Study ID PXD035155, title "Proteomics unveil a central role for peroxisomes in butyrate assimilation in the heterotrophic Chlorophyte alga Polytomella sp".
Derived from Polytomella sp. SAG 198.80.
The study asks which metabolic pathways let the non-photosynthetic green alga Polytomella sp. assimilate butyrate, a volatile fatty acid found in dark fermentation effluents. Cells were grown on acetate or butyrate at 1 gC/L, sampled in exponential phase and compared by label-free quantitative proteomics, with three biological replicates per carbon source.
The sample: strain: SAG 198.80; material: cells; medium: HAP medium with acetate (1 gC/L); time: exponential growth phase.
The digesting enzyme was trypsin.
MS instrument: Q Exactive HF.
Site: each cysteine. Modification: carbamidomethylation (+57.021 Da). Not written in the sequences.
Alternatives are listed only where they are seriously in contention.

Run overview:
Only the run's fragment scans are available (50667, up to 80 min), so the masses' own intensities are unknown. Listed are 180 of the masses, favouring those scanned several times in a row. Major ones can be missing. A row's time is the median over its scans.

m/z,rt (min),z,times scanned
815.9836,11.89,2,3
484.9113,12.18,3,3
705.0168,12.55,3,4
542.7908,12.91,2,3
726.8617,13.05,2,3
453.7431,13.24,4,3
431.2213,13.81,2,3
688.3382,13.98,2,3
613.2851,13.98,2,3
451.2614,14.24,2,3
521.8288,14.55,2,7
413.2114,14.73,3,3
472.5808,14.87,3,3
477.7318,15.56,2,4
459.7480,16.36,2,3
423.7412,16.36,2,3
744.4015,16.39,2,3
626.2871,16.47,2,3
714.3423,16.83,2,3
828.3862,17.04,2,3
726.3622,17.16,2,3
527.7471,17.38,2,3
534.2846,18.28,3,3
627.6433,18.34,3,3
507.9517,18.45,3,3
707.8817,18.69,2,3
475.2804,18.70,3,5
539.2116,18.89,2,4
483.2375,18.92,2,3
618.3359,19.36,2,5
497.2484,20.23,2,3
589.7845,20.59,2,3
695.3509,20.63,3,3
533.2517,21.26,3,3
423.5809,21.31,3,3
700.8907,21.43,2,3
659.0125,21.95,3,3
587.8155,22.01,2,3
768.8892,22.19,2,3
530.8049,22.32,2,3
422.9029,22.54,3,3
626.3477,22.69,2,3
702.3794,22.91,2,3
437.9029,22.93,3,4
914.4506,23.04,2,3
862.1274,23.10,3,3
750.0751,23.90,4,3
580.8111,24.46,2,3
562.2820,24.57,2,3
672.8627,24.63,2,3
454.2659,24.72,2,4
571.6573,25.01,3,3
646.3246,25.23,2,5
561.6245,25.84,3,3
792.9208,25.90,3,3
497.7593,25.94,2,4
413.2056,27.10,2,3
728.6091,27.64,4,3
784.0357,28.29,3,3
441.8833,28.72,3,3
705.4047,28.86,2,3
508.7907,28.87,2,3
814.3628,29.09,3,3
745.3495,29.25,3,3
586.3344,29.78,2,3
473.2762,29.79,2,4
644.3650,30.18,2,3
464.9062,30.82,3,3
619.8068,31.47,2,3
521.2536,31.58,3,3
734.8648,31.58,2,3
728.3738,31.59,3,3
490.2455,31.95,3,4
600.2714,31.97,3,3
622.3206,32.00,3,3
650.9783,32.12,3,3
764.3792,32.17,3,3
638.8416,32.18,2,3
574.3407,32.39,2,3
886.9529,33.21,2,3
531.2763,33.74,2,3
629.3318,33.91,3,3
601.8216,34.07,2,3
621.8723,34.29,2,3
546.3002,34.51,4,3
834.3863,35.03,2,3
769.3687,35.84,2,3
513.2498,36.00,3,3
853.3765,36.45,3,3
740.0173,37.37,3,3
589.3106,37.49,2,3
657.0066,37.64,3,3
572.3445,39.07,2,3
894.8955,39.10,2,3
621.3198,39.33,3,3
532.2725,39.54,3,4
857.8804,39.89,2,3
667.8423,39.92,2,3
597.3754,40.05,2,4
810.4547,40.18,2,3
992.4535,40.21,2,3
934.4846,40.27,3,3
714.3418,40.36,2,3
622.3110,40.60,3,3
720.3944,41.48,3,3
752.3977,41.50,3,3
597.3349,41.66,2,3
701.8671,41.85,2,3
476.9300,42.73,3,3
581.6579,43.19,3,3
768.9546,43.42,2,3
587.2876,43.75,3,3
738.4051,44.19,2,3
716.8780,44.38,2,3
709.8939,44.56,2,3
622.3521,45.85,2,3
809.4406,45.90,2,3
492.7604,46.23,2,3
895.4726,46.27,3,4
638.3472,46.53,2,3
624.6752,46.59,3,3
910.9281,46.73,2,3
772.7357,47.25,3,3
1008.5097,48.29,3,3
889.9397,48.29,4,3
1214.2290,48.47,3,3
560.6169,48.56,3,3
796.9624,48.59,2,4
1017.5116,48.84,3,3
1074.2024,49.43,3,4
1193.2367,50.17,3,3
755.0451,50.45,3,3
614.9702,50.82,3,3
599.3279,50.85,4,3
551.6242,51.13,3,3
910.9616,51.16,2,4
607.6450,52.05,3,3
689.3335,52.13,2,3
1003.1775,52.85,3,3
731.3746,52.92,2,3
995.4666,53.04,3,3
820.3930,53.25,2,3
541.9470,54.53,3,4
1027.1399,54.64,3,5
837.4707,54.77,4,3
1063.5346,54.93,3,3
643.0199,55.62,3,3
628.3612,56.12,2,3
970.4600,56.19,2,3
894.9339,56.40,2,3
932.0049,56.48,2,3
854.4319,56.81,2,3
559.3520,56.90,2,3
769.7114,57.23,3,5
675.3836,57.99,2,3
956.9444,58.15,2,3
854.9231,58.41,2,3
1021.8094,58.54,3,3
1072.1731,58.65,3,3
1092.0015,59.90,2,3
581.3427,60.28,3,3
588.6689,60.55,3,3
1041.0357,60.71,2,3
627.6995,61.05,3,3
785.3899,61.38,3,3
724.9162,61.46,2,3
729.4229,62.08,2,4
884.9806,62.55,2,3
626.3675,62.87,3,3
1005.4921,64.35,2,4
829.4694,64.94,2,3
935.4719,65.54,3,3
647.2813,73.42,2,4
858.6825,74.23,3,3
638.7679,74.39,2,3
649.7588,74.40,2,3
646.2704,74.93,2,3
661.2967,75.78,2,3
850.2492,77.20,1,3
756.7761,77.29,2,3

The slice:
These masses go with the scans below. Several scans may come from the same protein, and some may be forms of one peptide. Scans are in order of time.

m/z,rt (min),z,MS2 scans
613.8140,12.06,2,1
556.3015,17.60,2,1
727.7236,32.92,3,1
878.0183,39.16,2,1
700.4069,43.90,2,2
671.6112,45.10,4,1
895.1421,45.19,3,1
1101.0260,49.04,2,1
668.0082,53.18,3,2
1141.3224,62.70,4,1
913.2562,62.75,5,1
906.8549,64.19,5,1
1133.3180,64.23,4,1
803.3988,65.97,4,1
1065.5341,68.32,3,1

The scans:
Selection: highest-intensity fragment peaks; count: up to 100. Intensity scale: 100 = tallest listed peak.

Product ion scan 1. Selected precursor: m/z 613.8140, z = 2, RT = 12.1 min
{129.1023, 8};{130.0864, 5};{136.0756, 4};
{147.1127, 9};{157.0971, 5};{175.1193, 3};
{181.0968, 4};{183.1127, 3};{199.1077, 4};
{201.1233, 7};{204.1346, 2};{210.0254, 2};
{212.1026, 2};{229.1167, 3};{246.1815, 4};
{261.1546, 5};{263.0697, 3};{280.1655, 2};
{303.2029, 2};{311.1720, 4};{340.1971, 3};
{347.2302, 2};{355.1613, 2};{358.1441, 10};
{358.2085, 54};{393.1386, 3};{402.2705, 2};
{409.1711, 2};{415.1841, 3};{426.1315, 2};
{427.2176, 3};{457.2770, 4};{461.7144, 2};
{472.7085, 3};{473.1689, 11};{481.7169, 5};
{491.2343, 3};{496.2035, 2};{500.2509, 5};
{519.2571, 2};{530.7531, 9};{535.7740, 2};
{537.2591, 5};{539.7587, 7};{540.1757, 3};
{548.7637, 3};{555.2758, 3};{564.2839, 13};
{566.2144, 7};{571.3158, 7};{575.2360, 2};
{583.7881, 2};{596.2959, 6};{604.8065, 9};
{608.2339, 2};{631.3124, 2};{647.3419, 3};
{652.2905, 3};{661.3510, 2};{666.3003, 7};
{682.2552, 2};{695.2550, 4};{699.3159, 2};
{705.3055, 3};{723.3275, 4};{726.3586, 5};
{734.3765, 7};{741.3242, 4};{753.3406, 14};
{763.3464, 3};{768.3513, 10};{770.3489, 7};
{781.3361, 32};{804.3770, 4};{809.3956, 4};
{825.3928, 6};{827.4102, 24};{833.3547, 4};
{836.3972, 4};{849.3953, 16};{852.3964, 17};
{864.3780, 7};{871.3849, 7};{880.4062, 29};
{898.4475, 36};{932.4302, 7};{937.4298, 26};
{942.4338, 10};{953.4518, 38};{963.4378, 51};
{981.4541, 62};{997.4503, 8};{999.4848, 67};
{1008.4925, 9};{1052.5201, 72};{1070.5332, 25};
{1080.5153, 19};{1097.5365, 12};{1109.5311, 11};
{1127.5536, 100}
Candidate peptides:
* VGATATEEVTVK with a sodium ion in place of a proton (+21.982 Da); the site is not settled [fairly high]
Marked peaks: 129.1023 = a2+ | 130.0864 = y1-NH3+ | 147.1127 = y1+ | 157.0971 = b2+ | 183.1127 = int. VT-H2O | 201.1233 = int. VT | 229.1167 = int. EV | 246.1815 = y2+ | 311.1720 = b4-H2O+ | 347.2302 = y3+ | 500.2509 = y9++ | 535.7740 = y10++ | 555.2758 = y11-H2O++ | 564.2839 = y11++ | 604.8065 = precursor-H2O++ | 652.2905 = b7+ | 726.3586 = y6+ | 753.3406 = a8+ | 781.3361 = b8+ | 809.3956 = y7-H2O+ | 827.4102 = y7+ | 880.4062 = b9+ | 898.4475 = y8+ | 953.4518 = a10+ | 963.4378 = b10-H2O+ | 981.4541 = b10+ | 999.4848 = y9+ | 1052.5201 = y10-H2O+ | 1070.5332 = y10+ | 1080.5153 = b11+ | 1109.5311 = y11-H2O+ | 1127.5536 = y11+

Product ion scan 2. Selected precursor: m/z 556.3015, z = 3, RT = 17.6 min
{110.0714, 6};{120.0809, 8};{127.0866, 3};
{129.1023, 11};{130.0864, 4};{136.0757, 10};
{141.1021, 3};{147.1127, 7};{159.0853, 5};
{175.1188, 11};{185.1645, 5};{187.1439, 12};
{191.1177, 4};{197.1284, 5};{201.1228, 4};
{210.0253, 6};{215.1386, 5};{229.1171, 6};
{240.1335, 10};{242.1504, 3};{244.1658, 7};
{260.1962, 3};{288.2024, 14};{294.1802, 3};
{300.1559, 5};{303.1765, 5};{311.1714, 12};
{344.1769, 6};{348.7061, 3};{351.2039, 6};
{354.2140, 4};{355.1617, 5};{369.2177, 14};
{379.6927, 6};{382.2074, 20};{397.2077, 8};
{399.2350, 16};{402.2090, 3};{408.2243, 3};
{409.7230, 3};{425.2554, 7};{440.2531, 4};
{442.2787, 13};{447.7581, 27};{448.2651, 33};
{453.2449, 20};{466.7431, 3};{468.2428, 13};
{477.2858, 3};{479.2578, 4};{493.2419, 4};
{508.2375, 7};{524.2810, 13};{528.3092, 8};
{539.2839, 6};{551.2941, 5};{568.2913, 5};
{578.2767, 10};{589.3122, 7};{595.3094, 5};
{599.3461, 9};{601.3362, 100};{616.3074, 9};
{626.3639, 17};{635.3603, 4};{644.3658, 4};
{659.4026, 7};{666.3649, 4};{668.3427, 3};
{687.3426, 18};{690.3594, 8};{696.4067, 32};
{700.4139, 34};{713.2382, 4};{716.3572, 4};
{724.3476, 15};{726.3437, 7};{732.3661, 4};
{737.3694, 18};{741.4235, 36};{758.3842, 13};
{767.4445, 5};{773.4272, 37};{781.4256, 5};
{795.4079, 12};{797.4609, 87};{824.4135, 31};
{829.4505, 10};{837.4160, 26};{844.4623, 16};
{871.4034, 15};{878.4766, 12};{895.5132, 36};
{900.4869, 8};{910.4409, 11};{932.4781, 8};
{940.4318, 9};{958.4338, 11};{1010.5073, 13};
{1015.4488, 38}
Candidate peptides:
* FASAAPAAAAAAPAAAAAPK [fairly high]
Marked peaks: 120.0809 = imm. F | 129.1023 = y1-H2O+ | 130.0864 = y1-NH3+ | 147.1127 = y1+ | 191.1177 = a2+ | 244.1658 = y2+ | 348.7061 = y8++ | 369.2177 = y4-NH3+ | 440.2531 = y5-NH3+ | 528.3092 = y6+ | 599.3461 = y7+ | 616.3074 = b7+ | 687.3426 = b8+ | 696.4067 = y8+ | 758.3842 = b9+ | 767.4445 = y9+

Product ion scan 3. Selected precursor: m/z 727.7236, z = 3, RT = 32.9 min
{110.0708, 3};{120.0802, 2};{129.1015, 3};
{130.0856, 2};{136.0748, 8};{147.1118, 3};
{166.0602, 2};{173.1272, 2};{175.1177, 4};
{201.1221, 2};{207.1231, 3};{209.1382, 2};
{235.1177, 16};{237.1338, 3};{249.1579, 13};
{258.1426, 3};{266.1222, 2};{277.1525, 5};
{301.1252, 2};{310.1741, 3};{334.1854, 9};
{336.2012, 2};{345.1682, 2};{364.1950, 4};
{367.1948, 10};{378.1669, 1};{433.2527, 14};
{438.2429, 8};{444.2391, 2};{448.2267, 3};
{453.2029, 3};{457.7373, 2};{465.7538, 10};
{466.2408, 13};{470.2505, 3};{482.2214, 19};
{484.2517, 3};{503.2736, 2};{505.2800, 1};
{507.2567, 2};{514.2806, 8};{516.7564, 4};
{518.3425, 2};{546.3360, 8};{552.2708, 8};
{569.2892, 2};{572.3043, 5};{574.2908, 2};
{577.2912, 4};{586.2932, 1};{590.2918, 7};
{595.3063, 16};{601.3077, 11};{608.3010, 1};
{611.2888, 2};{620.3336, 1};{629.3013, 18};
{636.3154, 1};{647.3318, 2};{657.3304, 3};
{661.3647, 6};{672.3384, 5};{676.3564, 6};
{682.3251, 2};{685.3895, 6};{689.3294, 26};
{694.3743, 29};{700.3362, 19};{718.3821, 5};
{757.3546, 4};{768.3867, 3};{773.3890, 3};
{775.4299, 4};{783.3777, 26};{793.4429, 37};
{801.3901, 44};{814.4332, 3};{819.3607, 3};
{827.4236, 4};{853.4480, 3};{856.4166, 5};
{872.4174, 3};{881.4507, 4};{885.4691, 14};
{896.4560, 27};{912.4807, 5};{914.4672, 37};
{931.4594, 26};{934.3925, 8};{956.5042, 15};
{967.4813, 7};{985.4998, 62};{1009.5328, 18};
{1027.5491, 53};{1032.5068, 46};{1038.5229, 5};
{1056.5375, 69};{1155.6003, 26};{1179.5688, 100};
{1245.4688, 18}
Candidate peptides:
* SLGAHYATLAAVPHVVINGYK [high]
Marked peaks: 110.0708 = imm. H | 129.1015 = y1-H2O+ | 130.0856 = y1-NH3+ | 136.0748 = imm. Y | 147.1118 = y1+ | 173.1272 = a2+ | 201.1221 = b2+ | 207.1231 = int. PH-CO | 209.1382 = int. HV-CO | 235.1177 = int. PH | 237.1338 = int. HV | 258.1426 = b3+ | 266.1222 = int. GAH | 301.1252 = int. HY | 310.1741 = y2+ | 334.1854 = int. VPH | 336.2012 = int. HVV | 367.1948 = y3+ | 433.2527 = int. VPHV | 438.2429 = a5+ | 448.2267 = b5-H2O+ | 457.7373 = b9++ | 466.2408 = b5+ | 484.2517 = b10-H2O++ | 546.3360 = int. PHVVI | 577.2912 = y5-NH3+ | 601.3077 = a6+ | 611.2888 = b6-H2O+ | 629.3013 = b6+ | 672.3384 = a7+ | 676.3564 = y6-NH3+ | 682.3251 = b7-H2O+ | 700.3362 = b7+ | 773.3890 = a8+ | 775.4299 = y7-NH3+ | 783.3777 = b8-H2O+ | 801.3901 = b8+ | 896.4560 = b9-H2O+ | 912.4807 = y8-NH3+ | 914.4672 = b9+ | 985.4998 = b10+ | 1009.5328 = y9-NH3+ | 1038.5229 = b11-H2O+ | 1056.5375 = b11+ | 1155.6003 = b12+

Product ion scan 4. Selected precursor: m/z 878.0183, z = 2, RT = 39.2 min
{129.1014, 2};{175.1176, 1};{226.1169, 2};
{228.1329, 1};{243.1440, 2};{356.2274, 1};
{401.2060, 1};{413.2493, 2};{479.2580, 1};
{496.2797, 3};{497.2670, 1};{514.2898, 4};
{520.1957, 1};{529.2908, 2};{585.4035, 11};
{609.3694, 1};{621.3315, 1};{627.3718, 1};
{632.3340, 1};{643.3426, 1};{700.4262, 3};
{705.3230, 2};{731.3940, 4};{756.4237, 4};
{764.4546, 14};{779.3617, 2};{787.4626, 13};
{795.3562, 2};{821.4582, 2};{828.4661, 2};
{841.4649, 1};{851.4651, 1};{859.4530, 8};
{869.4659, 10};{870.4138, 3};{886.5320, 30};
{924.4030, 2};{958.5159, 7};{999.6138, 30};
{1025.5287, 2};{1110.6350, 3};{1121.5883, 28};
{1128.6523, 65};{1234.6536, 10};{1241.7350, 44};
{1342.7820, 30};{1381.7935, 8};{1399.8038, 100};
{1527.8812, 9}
Candidate peptides:
* INKGTIEIVSDVIVVR [high]
Marked peaks: 175.1176 = y1+ | 228.1329 = b2+ | 243.1440 = int. NK | 356.2274 = b3+ | 413.2493 = b4+ | 496.2797 = b5-H2O+ | 497.2670 = b5-NH3+ | 514.2898 = b5+ | 585.4035 = y5+ | 609.3694 = b6-H2O+ | 627.3718 = b6+ | 700.4262 = y6+ | 756.4237 = b7+ | 764.4546 = y14++ | 787.4626 = y7+ | 886.5320 = y8+ | 999.6138 = y9+ | 1110.6350 = y10-H2O+ | 1128.6523 = y10+ | 1241.7350 = y11+ | 1342.7820 = y12+ | 1381.7935 = y13-H2O+ | 1399.8038 = y13+ | 1527.8812 = y14+

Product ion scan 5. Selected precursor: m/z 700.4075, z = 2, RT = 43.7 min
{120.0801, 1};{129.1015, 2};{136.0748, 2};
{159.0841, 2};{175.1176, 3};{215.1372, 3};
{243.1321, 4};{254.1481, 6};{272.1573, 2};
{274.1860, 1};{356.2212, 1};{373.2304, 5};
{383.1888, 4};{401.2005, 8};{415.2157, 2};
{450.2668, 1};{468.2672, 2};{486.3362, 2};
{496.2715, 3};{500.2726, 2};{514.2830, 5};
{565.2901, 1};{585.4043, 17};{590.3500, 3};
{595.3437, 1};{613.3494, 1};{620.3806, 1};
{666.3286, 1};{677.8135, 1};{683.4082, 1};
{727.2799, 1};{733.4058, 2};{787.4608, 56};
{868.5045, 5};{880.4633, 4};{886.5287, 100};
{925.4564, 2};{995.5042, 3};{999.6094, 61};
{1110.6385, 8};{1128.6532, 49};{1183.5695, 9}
Relative to scan 4, this peptide measures about 355.22 Da lighter. Shared peaks include scan 4's y1+, y5+, y7+, y8+, y9+ and y10+. Shifted by that mass: scan 4's b6+ to 272.1573 (b3+ here), b7+ to 401.2005 (b4+ here).
Candidate peptides:
* GTIEIVSDVIVVR [high]
Marked peaks: 175.1176 = y1+ | 215.1372 = int. TI | 243.1321 = int. IE | 254.1481 = b3-H2O+ | 272.1573 = b3+ | 274.1860 = y2+ | 383.1888 = b4-H2O+ | 401.2005 = b4+ | 415.2157 = int. IVSD | 486.3362 = y4+ | 496.2715 = b5-H2O+ | 514.2830 = b5+ | 585.4043 = y5+ | 595.3437 = b6-H2O+ | 613.3494 = b6+ | 683.4082 = y6-NH3+ | 787.4608 = y7+ | 886.5287 = y8+ | 999.6094 = y9+ | 1110.6385 = y10-H2O+ | 1128.6532 = y10+

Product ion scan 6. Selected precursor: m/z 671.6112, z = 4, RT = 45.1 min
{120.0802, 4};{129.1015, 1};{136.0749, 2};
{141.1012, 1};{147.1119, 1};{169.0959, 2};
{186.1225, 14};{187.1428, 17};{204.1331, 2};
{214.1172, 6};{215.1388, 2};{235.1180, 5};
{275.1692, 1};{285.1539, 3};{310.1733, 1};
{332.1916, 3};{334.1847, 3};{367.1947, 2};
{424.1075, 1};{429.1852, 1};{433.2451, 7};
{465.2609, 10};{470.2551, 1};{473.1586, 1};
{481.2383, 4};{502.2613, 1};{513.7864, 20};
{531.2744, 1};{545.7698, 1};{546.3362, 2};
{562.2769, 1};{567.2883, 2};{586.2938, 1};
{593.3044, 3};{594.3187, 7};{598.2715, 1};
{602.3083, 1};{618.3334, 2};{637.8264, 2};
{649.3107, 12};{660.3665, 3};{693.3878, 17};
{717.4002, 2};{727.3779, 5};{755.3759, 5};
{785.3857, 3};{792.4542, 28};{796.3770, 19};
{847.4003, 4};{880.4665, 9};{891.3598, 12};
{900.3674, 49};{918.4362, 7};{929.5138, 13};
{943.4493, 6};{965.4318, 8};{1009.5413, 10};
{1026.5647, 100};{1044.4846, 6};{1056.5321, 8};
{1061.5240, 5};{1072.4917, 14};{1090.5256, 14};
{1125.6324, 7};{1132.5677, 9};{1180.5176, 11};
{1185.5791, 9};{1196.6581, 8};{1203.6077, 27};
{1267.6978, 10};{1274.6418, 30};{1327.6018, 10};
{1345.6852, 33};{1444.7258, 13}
Relative to scan 3, this peptide measures about 502.27 Da heavier. Shared peaks include scan 3's y1+, y2+ and y3+.
Candidate peptides:
* NVAAFSLGAHYATLAAVPHVVINGYK [high]
Marked peaks: 120.0802 = imm. F | 129.1015 = y1-H2O+ | 136.0749 = imm. Y | 147.1119 = y1+ | 186.1225 = a2+ | 187.1428 = int. TL-CO | 214.1172 = b2+ | 215.1388 = int. TL | 235.1180 = int. PH | 285.1539 = b3+ | 310.1733 = y2+ | 334.1847 = int. VPH | 367.1947 = y3+ | 429.1852 = int. GAHY | 465.2609 = y8++ | 481.2383 = y4+ | 513.7864 = y9++ | 546.3362 = int. PHVVI | 594.3187 = y5+ | 618.3334 = y17+++ | 693.3878 = y6+ | 792.4542 = y7+ | 929.5138 = y8+ | 1009.5413 = y9-NH3+ | 1026.5647 = y9+ | 1125.6324 = y10+ | 1196.6581 = y11+ | 1267.6978 = y12+

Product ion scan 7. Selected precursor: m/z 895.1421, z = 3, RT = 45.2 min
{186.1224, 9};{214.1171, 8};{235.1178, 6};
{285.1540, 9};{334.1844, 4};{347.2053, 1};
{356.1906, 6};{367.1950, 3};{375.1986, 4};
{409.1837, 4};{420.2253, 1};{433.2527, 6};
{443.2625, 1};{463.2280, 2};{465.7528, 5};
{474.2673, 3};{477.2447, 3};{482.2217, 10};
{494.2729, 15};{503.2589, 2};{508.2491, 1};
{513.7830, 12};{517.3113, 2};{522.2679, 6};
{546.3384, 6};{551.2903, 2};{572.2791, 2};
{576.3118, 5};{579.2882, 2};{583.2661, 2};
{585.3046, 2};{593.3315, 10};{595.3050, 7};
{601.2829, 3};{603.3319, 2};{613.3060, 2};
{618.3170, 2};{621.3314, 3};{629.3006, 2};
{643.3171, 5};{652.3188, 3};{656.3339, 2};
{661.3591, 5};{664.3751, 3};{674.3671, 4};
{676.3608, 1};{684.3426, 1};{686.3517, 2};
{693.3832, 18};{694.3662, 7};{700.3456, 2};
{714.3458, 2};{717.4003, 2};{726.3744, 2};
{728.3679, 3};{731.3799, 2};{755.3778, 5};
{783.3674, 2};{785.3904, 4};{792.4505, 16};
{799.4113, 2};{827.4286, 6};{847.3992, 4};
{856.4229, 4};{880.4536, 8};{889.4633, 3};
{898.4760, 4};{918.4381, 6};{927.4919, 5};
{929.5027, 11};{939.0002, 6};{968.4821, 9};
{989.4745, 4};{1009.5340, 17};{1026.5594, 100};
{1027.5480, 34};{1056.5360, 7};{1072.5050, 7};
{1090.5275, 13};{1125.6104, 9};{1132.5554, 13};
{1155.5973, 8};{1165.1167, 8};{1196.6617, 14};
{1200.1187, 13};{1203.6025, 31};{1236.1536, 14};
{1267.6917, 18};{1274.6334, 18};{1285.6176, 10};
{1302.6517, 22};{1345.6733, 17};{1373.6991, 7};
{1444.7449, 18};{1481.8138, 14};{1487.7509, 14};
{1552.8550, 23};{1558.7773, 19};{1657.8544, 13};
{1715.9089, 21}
The same neutral mass as scan 6, in a different charge state and at about the same time. The peaks in common include that scan's y6+, y7+, y8+, y9+, y9++, y10+, y11+ and y12+.
Candidate peptides:
* NVAAFSLGAHYATLAAVPHVVINGYK [high]
Marked peaks: 186.1224 = a2+ | 214.1171 = b2+ | 235.1178 = int. PH | 285.1540 = b3+ | 334.1844 = int. VPH | 347.2053 = y6++ | 356.1906 = b4+ | 367.1950 = y3+ | 433.2527 = int. VPHV | 503.2589 = b5+ | 513.7830 = y9++ | 572.2791 = b6-H2O+ | 643.3171 = b13-H2O++ | 652.3188 = b13++ | 676.3608 = y6-NH3+ | 686.3517 = b7-NH3+ | 693.3832 = y6+ | 700.3456 = b14-NH3++ | 792.4505 = y7+ | 889.4633 = precursor-NH3+++ | 929.5027 = y8+ | 968.4821 = b10+ | 1009.5340 = y9-NH3+ | 1026.5594 = y9+ | 1125.6104 = y10+ | 1155.5973 = y22-H2O++ | 1196.6617 = y11+ | 1200.1187 = y23++ | 1267.6917 = y12+ | 1285.6176 = b13-H2O+ | 1481.8138 = y14+ | 1487.7509 = b15+ | 1552.8550 = y15+ | 1558.7773 = b16+ | 1657.8544 = b17+ | 1715.9089 = y16+

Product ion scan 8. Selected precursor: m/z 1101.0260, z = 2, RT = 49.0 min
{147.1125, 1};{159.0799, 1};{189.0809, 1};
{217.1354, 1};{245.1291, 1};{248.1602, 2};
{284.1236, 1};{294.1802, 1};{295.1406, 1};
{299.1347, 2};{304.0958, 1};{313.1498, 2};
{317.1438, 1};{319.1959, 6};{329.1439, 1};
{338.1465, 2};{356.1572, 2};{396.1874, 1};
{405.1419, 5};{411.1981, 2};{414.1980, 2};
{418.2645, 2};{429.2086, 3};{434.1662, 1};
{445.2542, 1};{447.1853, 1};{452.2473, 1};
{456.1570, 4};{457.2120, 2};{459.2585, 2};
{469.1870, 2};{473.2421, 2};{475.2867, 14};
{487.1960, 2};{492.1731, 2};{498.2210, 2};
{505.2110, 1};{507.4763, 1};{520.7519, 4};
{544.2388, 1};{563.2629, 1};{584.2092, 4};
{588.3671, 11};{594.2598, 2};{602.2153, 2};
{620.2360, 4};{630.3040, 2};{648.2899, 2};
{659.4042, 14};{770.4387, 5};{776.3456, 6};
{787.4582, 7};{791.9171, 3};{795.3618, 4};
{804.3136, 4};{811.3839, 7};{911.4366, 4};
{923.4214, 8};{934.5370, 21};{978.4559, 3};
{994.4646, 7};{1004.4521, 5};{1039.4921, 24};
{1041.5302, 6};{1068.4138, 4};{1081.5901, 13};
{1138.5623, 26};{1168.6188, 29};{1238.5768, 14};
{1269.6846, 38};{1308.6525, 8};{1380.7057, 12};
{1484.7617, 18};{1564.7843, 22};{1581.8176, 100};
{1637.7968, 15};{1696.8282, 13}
Candidate peptides:
* AGSTGMDPSQTSFFQALGVATK [high]
Marked peaks: 147.1125 = y1+ | 248.1602 = y2+ | 295.1406 = int. FF | 299.1347 = b4-H2O+ | 304.0958 = int. GMD | 313.1498 = int. PSQ | 317.1438 = b4+ | 319.1959 = y3+ | 356.1572 = b5-H2O+ | 405.1419 = int. TGMD | 414.1980 = int. PSQT | 418.2645 = y4+ | 475.2867 = y5+ | 487.1960 = b6-H2O+ | 505.2110 = b6+ | 588.3671 = y6+ | 602.2153 = b7-H2O+ | 620.2360 = b7+ | 659.4042 = y7+ | 770.4387 = y8-NH3+ | 787.4582 = y8+ | 804.3136 = b9+ | 934.5370 = y9+ | 1081.5901 = y10+ | 1168.6188 = y11+ | 1269.6846 = y12+ | 1380.7057 = y13-NH3+ | 1484.7617 = y14+ | 1564.7843 = y15-NH3+ | 1581.8176 = y15+ | 1696.8282 = y16+

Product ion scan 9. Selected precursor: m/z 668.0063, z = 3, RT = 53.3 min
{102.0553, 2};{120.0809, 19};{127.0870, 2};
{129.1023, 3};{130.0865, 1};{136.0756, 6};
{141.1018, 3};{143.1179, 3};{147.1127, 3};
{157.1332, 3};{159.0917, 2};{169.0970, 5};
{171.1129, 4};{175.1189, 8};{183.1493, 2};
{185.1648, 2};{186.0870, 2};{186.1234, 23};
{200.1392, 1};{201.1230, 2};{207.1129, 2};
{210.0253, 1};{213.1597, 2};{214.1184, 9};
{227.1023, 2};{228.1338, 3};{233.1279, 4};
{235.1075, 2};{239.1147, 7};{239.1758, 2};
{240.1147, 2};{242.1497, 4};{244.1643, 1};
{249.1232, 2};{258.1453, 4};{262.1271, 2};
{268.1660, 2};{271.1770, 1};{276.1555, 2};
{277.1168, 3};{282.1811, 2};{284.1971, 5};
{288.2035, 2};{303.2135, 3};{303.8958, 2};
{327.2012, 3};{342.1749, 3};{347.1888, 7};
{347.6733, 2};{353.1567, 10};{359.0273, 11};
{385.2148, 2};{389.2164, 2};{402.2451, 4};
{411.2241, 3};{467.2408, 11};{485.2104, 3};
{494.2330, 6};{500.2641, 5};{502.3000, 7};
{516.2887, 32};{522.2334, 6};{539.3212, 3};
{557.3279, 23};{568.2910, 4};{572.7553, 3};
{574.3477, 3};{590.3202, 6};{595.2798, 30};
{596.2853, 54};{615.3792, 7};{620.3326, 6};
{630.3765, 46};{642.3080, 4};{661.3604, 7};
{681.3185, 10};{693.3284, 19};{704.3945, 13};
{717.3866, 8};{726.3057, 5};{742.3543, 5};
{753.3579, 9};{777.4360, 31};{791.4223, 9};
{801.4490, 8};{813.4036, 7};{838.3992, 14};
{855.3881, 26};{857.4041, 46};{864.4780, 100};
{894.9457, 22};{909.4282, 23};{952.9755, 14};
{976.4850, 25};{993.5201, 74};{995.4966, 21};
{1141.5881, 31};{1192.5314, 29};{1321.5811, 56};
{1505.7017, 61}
Candidate peptides:
* NVLAVAIETDYSFPLAEK plus a sodium ion in place of a proton (+21.982 Da), site not determined [fairly high]
Marked peaks: 102.0553 = imm. E | 120.0809 = imm. F | 129.1023 = y1-H2O+ | 130.0865 = y1-NH3+ | 136.0756 = imm. Y | 147.1127 = y1+ | 186.1234 = a2+ | 214.1184 = b2+ | 242.1497 = int. AVA | 258.1453 = y2-H2O+ | 276.1555 = y2+ | 282.1811 = int. PLA | 284.1971 = int. VLA | 327.2012 = b3+ | 347.1888 = y3+ | 411.2241 = int. PLAE | 539.3212 = y5-H2O+ | 557.3279 = y5+ | 704.3945 = y6+ | 753.3579 = y13++ | 791.4223 = y7+ | 838.3992 = y15++ | 894.9457 = y16++ | 1192.5314 = y10+ | 1321.5811 = y11+ | 1505.7017 = y13+

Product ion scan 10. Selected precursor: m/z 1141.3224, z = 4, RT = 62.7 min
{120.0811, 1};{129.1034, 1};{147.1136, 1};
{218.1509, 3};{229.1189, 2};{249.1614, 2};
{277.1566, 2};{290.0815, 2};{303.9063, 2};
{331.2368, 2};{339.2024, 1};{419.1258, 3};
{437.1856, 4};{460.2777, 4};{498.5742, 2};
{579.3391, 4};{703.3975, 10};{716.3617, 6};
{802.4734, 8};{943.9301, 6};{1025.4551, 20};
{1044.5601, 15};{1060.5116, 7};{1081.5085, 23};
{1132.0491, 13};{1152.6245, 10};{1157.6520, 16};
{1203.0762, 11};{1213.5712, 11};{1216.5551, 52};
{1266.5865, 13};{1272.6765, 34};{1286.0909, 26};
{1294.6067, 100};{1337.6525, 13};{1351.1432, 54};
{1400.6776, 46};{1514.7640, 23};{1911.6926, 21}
Candidate peptides:
* IYCEETGDNKW(diox)AALLDHLVGNVGIVFTNQDLNQVKDEIAK [very low]
Marked peaks: 120.0811 = imm. F | 129.1034 = y1-H2O+ | 147.1136 = y1+ | 218.1509 = y2+ | 229.1189 = int. LD | 249.1614 = a2+ | 277.1566 = b2+ | 290.0815 = int. CE | 331.2368 = y3+ | 419.1258 = int. CEE | 437.1856 = b3+ | 460.2777 = y4+ | 579.3391 = y10++ | 703.3975 = y6+ | 802.4734 = y7+ | 1044.5601 = y9+ | 1081.5085 = b18++ | 1157.6520 = y10+ | 1216.5551 = b21++ | 1272.6765 = y11+ | 1286.0909 = b23-NH3++ | 1294.6067 = b23++ | 1351.1432 = b24++ | 1400.6776 = b25++ | 1514.7640 = y13+

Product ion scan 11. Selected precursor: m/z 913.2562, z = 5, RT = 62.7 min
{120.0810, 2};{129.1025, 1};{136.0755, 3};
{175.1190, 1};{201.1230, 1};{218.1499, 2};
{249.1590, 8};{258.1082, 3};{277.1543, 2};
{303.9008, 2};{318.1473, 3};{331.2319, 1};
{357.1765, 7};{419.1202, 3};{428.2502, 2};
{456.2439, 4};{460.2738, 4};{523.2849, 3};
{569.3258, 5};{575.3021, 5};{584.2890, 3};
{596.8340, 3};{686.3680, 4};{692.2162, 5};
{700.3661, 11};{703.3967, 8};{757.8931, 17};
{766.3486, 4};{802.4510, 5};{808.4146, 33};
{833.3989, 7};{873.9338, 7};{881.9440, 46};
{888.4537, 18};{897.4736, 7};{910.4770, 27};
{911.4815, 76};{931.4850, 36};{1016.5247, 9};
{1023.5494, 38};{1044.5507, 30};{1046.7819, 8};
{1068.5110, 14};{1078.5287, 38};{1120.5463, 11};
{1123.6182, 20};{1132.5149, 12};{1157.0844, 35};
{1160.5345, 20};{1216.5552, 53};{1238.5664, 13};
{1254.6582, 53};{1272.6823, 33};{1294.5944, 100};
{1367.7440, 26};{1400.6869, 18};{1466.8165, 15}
Candidate peptides:
* IYCEETGDNKW(diox)AALLDHLVGNVGIVFTNQDLNQVKDEIAK [very low]
Marked peaks: 120.0810 = imm. F | 129.1025 = y1-H2O+ | 136.0755 = imm. Y | 201.1230 = y2-NH3+ | 218.1499 = y2+ | 249.1590 = a2+ | 277.1543 = b2+ | 331.2319 = y3+ | 357.1765 = int. QDL | 419.1202 = int. CEE | 460.2738 = y4+ | 575.3021 = y5+ | 686.3680 = y6-NH3+ | 703.3967 = y6+ | 757.8931 = y13++ | 802.4510 = y7+ | 808.4146 = y14++ | 881.9440 = y15++ | 931.4850 = y16++ | 1016.5247 = y18++ | 1044.5507 = y9+ | 1216.5552 = b21++ | 1254.6582 = y11-H2O+ | 1272.6823 = y11+ | 1294.5944 = b23++ | 1400.6869 = b25++

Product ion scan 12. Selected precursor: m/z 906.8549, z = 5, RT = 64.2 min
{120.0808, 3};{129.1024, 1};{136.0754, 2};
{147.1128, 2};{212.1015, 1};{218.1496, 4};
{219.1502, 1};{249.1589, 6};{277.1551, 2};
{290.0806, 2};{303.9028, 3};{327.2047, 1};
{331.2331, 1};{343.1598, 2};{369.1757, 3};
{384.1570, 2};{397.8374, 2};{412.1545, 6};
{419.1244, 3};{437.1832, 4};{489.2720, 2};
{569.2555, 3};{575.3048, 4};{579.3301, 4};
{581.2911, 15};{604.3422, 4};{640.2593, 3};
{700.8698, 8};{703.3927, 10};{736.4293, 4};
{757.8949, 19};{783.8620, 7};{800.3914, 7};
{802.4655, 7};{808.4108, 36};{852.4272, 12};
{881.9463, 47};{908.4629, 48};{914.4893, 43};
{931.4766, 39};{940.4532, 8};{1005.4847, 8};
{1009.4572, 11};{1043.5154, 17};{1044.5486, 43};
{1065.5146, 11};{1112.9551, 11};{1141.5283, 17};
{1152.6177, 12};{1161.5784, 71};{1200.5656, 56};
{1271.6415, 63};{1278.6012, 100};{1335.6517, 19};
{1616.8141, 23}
Candidate peptides:
* IYCEETGDNKWAALLDHLVGNVGIVFTNQDLNQVKDEIAK [fairly high]
Marked peaks: 120.0808 = imm. F | 129.1024 = y1-H2O+ | 136.0754 = imm. Y | 147.1128 = y1+ | 218.1496 = y2+ | 219.1502 = y2+ 13C | 249.1589 = a2+ | 277.1551 = b2+ | 290.0806 = int. CE | 331.2331 = y3+ | 343.1598 = int. DLN | 419.1244 = int. CEE | 437.1832 = b3+ | 575.3048 = y5+ | 579.3301 = y10++ | 700.8698 = y12++ | 703.3927 = y6+ | 757.8949 = y13++ | 802.4655 = y7+ | 808.4108 = y14++ | 881.9463 = y15++ | 931.4766 = y16++ | 1044.5486 = y9+ | 1065.5146 = b18++ | 1200.5656 = b21++ | 1278.6012 = b23++

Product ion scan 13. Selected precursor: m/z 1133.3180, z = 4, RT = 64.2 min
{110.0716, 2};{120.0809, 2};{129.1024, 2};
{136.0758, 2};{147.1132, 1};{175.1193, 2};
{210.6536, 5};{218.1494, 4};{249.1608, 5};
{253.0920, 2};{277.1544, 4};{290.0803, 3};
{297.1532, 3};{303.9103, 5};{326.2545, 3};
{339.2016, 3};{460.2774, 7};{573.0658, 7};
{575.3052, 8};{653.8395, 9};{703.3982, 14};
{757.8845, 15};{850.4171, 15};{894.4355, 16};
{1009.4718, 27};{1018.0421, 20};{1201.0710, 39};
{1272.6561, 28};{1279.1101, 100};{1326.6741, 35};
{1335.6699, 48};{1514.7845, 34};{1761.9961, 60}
The same neutral mass as scan 12, in a different charge state and at about the same time. Shared peaks include that scan's b2+, y1+, y2+, y5+, y6+ and y13++.
Candidate peptides:
* IYCEETGDNKWAALLDHLVGNVGIVFTNQDLNQVKDEIAK [low]
Marked peaks: 110.0716 = imm. H | 120.0809 = imm. F | 129.1024 = y1-H2O+ | 136.0758 = imm. Y | 147.1132 = y1+ | 218.1494 = y2+ | 249.1608 = a2+ | 277.1544 = b2+ | 460.2774 = y4+ | 575.3052 = y5+ | 703.3982 = y6+ | 757.8845 = y13++ | 1272.6561 = y11+ | 1514.7845 = y13+

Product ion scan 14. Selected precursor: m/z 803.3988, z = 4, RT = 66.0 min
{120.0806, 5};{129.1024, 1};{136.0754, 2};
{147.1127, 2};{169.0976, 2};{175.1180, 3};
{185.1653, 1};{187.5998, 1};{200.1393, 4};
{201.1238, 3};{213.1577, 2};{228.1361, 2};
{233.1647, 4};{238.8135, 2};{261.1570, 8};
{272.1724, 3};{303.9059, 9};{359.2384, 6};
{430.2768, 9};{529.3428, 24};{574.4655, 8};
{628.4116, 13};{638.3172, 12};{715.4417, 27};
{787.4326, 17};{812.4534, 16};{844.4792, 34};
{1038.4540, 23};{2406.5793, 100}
Candidate peptides:
* IFEEGSLFDPAVLDITDEDM(ox)LESVVAAIR [fairly high]
Marked peaks: 120.0806 = imm. F | 175.1180 = y1+ | 233.1647 = a2+ | 261.1570 = b2+ | 359.2384 = y3+ | 430.2768 = y4+ | 529.3428 = y5+ | 628.4116 = y6+ | 715.4417 = y7+ | 844.4792 = y8+

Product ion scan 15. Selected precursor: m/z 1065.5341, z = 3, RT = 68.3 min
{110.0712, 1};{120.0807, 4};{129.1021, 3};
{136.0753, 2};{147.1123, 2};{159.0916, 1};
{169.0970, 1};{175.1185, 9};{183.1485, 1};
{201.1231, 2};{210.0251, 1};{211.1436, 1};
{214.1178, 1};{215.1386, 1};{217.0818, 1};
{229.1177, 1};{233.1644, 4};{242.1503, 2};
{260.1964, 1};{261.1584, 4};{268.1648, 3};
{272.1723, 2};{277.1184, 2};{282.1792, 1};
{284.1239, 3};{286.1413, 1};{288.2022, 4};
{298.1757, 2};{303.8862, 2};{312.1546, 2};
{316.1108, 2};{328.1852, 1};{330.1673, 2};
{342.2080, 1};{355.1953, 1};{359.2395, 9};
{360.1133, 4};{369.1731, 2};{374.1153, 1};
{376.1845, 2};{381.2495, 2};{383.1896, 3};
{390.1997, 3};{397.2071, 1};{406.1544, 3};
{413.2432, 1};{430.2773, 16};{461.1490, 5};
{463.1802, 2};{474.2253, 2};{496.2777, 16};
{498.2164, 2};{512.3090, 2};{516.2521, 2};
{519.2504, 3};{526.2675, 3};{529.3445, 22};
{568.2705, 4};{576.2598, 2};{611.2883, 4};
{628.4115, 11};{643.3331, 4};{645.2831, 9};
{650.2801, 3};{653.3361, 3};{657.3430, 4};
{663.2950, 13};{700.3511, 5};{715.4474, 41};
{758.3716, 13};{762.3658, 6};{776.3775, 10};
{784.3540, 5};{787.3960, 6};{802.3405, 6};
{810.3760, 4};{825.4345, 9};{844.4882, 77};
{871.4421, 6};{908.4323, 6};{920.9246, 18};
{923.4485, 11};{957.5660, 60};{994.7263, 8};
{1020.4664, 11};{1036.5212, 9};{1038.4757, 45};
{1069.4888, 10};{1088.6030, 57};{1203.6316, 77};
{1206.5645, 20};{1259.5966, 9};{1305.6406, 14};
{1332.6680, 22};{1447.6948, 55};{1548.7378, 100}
Compared with scan 14, this peptide measures about 15.99 Da lighter. Recurring here: that scan's b2+, y1+, y3+, y4+, y5+, y6+, y7+ and y8+.
Candidate peptides:
* IFEEGSLFDPAVLDITDEDMLESVVAAIR [high]
Marked peaks: 120.0807 = imm. F | 169.0970 = int. PA | 175.1185 = y1+ | 201.1231 = int. SL | 215.1386 = int. IT | 217.0818 = int. TD | 229.1177 = int. LD | 233.1644 = a2+ | 242.1503 = int. VAA | 261.1584 = b2+ | 268.1648 = int. PAV | 277.1184 = int. FE | 284.1239 = int. DPA | 288.2022 = y2+ | 312.1546 = int. DIT-H2O | 316.1108 = int. EEG | 328.1852 = int. VLD | 330.1673 = int. DIT | 342.2080 = y3-NH3+ | 359.2395 = y3+ | 376.1845 = int. LFD | 381.2495 = int. PAVL | 383.1896 = int. DPAV | 390.1997 = b3+ | 413.2432 = y4-NH3+ | 430.2773 = y4+ | 461.1490 = int. TDED | 463.1802 = int. FEEG | 496.2777 = int. PAVLD | 512.3090 = y5-NH3+ | 519.2504 = b4+ | 529.3445 = y5+ | 576.2598 = b5+ | 628.4115 = y6+ | 645.2831 = b6-H2O+ | 663.2950 = b6+ | 715.4474 = y7+ | 758.3716 = b7-H2O+ | 776.3775 = b7+ | 844.4882 = y8+ | 923.4485 = b8+ | 957.5660 = y9+ | 1020.4664 = b9-H2O+ | 1038.4757 = b9+ | 1088.6030 = y10+ | 1203.6316 = y11+ | 1206.5645 = b11+ | 1305.6406 = b12+ | 1332.6680 = y12+ | 1447.6948 = y13+ | 1548.7378 = y14+

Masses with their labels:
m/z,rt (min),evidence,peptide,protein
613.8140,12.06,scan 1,VGATATEEVTVK + a sodium ion in place of a proton (+21.982 Da) (site open),60S acidic ribosomal protein P0 (A0A7S0YXH1)
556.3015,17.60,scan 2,FASAAPAAAAAAPAAAAAPK,60S acidic ribosomal protein P0 (A0A7S0YXH1)
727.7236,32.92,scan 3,SLGAHYATLAAVPHVVINGYK,60S acidic ribosomal protein P0 (A0A7S0YXH1)
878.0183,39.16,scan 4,INKGTIEIVSDVIVVR,60S acidic ribosomal protein P0 (A0A7S0YXH1)
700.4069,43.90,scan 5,GTIEIVSDVIVVR,60S acidic ribosomal protein P0 (A0A7S0YXH1)
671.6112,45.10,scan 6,NVAAFSLGAHYATLAAVPHVVINGYK,60S acidic ribosomal protein P0 (A0A7S0YXH1)
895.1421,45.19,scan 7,NVAAFSLGAHYATLAAVPHVVINGYK,60S acidic ribosomal protein P0 (A0A7S0YXH1)
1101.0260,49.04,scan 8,AGSTGMDPSQTSFFQALGVATK,60S acidic ribosomal protein P0 (A0A7S0YXH1)
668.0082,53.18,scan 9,NVLAVAIETDYSFPLAEK with a sodium ion in place of a proton (+21.982 Da); the site is not settled,60S acidic ribosomal protein P0 (A0A7S0YXH1)
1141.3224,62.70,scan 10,IYCEETGDNKW(diox)AALLDHLVGNVGIVFTNQDLNQVKDEIAK (only a guess),"60S acidic ribosomal protein P0 (A0A7S0YXH1), if the peptide is right"
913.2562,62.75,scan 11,IYCEETGDNKW(diox)AALLDHLVGNVGIVFTNQDLNQVKDEIAK (only a guess),"60S acidic ribosomal protein P0 (A0A7S0YXH1), if the peptide is right"
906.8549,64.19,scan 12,IYCEETGDNKWAALLDHLVGNVGIVFTNQDLNQVKDEIAK,60S acidic ribosomal protein P0 (A0A7S0YXH1)
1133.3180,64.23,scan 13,IYCEETGDNKWAALLDHLVGNVGIVFTNQDLNQVKDEIAK (uncertain),"60S acidic ribosomal protein P0 (A0A7S0YXH1), if the peptide is right"
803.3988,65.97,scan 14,IFEEGSLFDPAVLDITDEDM(ox)LESVVAAIR,60S acidic ribosomal protein P0 (A0A7S0YXH1)
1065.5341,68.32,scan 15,IFEEGSLFDPAVLDITDEDMLESVVAAIR,60S acidic ribosomal protein P0 (A0A7S0YXH1)

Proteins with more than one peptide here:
- Scans 1, 2, 3, 4, 5, 6, 7, 8, 9, 12, 14 and 15: 10 peptides of 60S acidic ribosomal protein P0 (PPAR00522_LOCUS22097, A0A7S0YXH1, Polytomella parva). These scans cover residues 67-106, 115-164, 194-266 and 277-296 of its 314 residues. Scans 10, 11 and 13 may belong here too.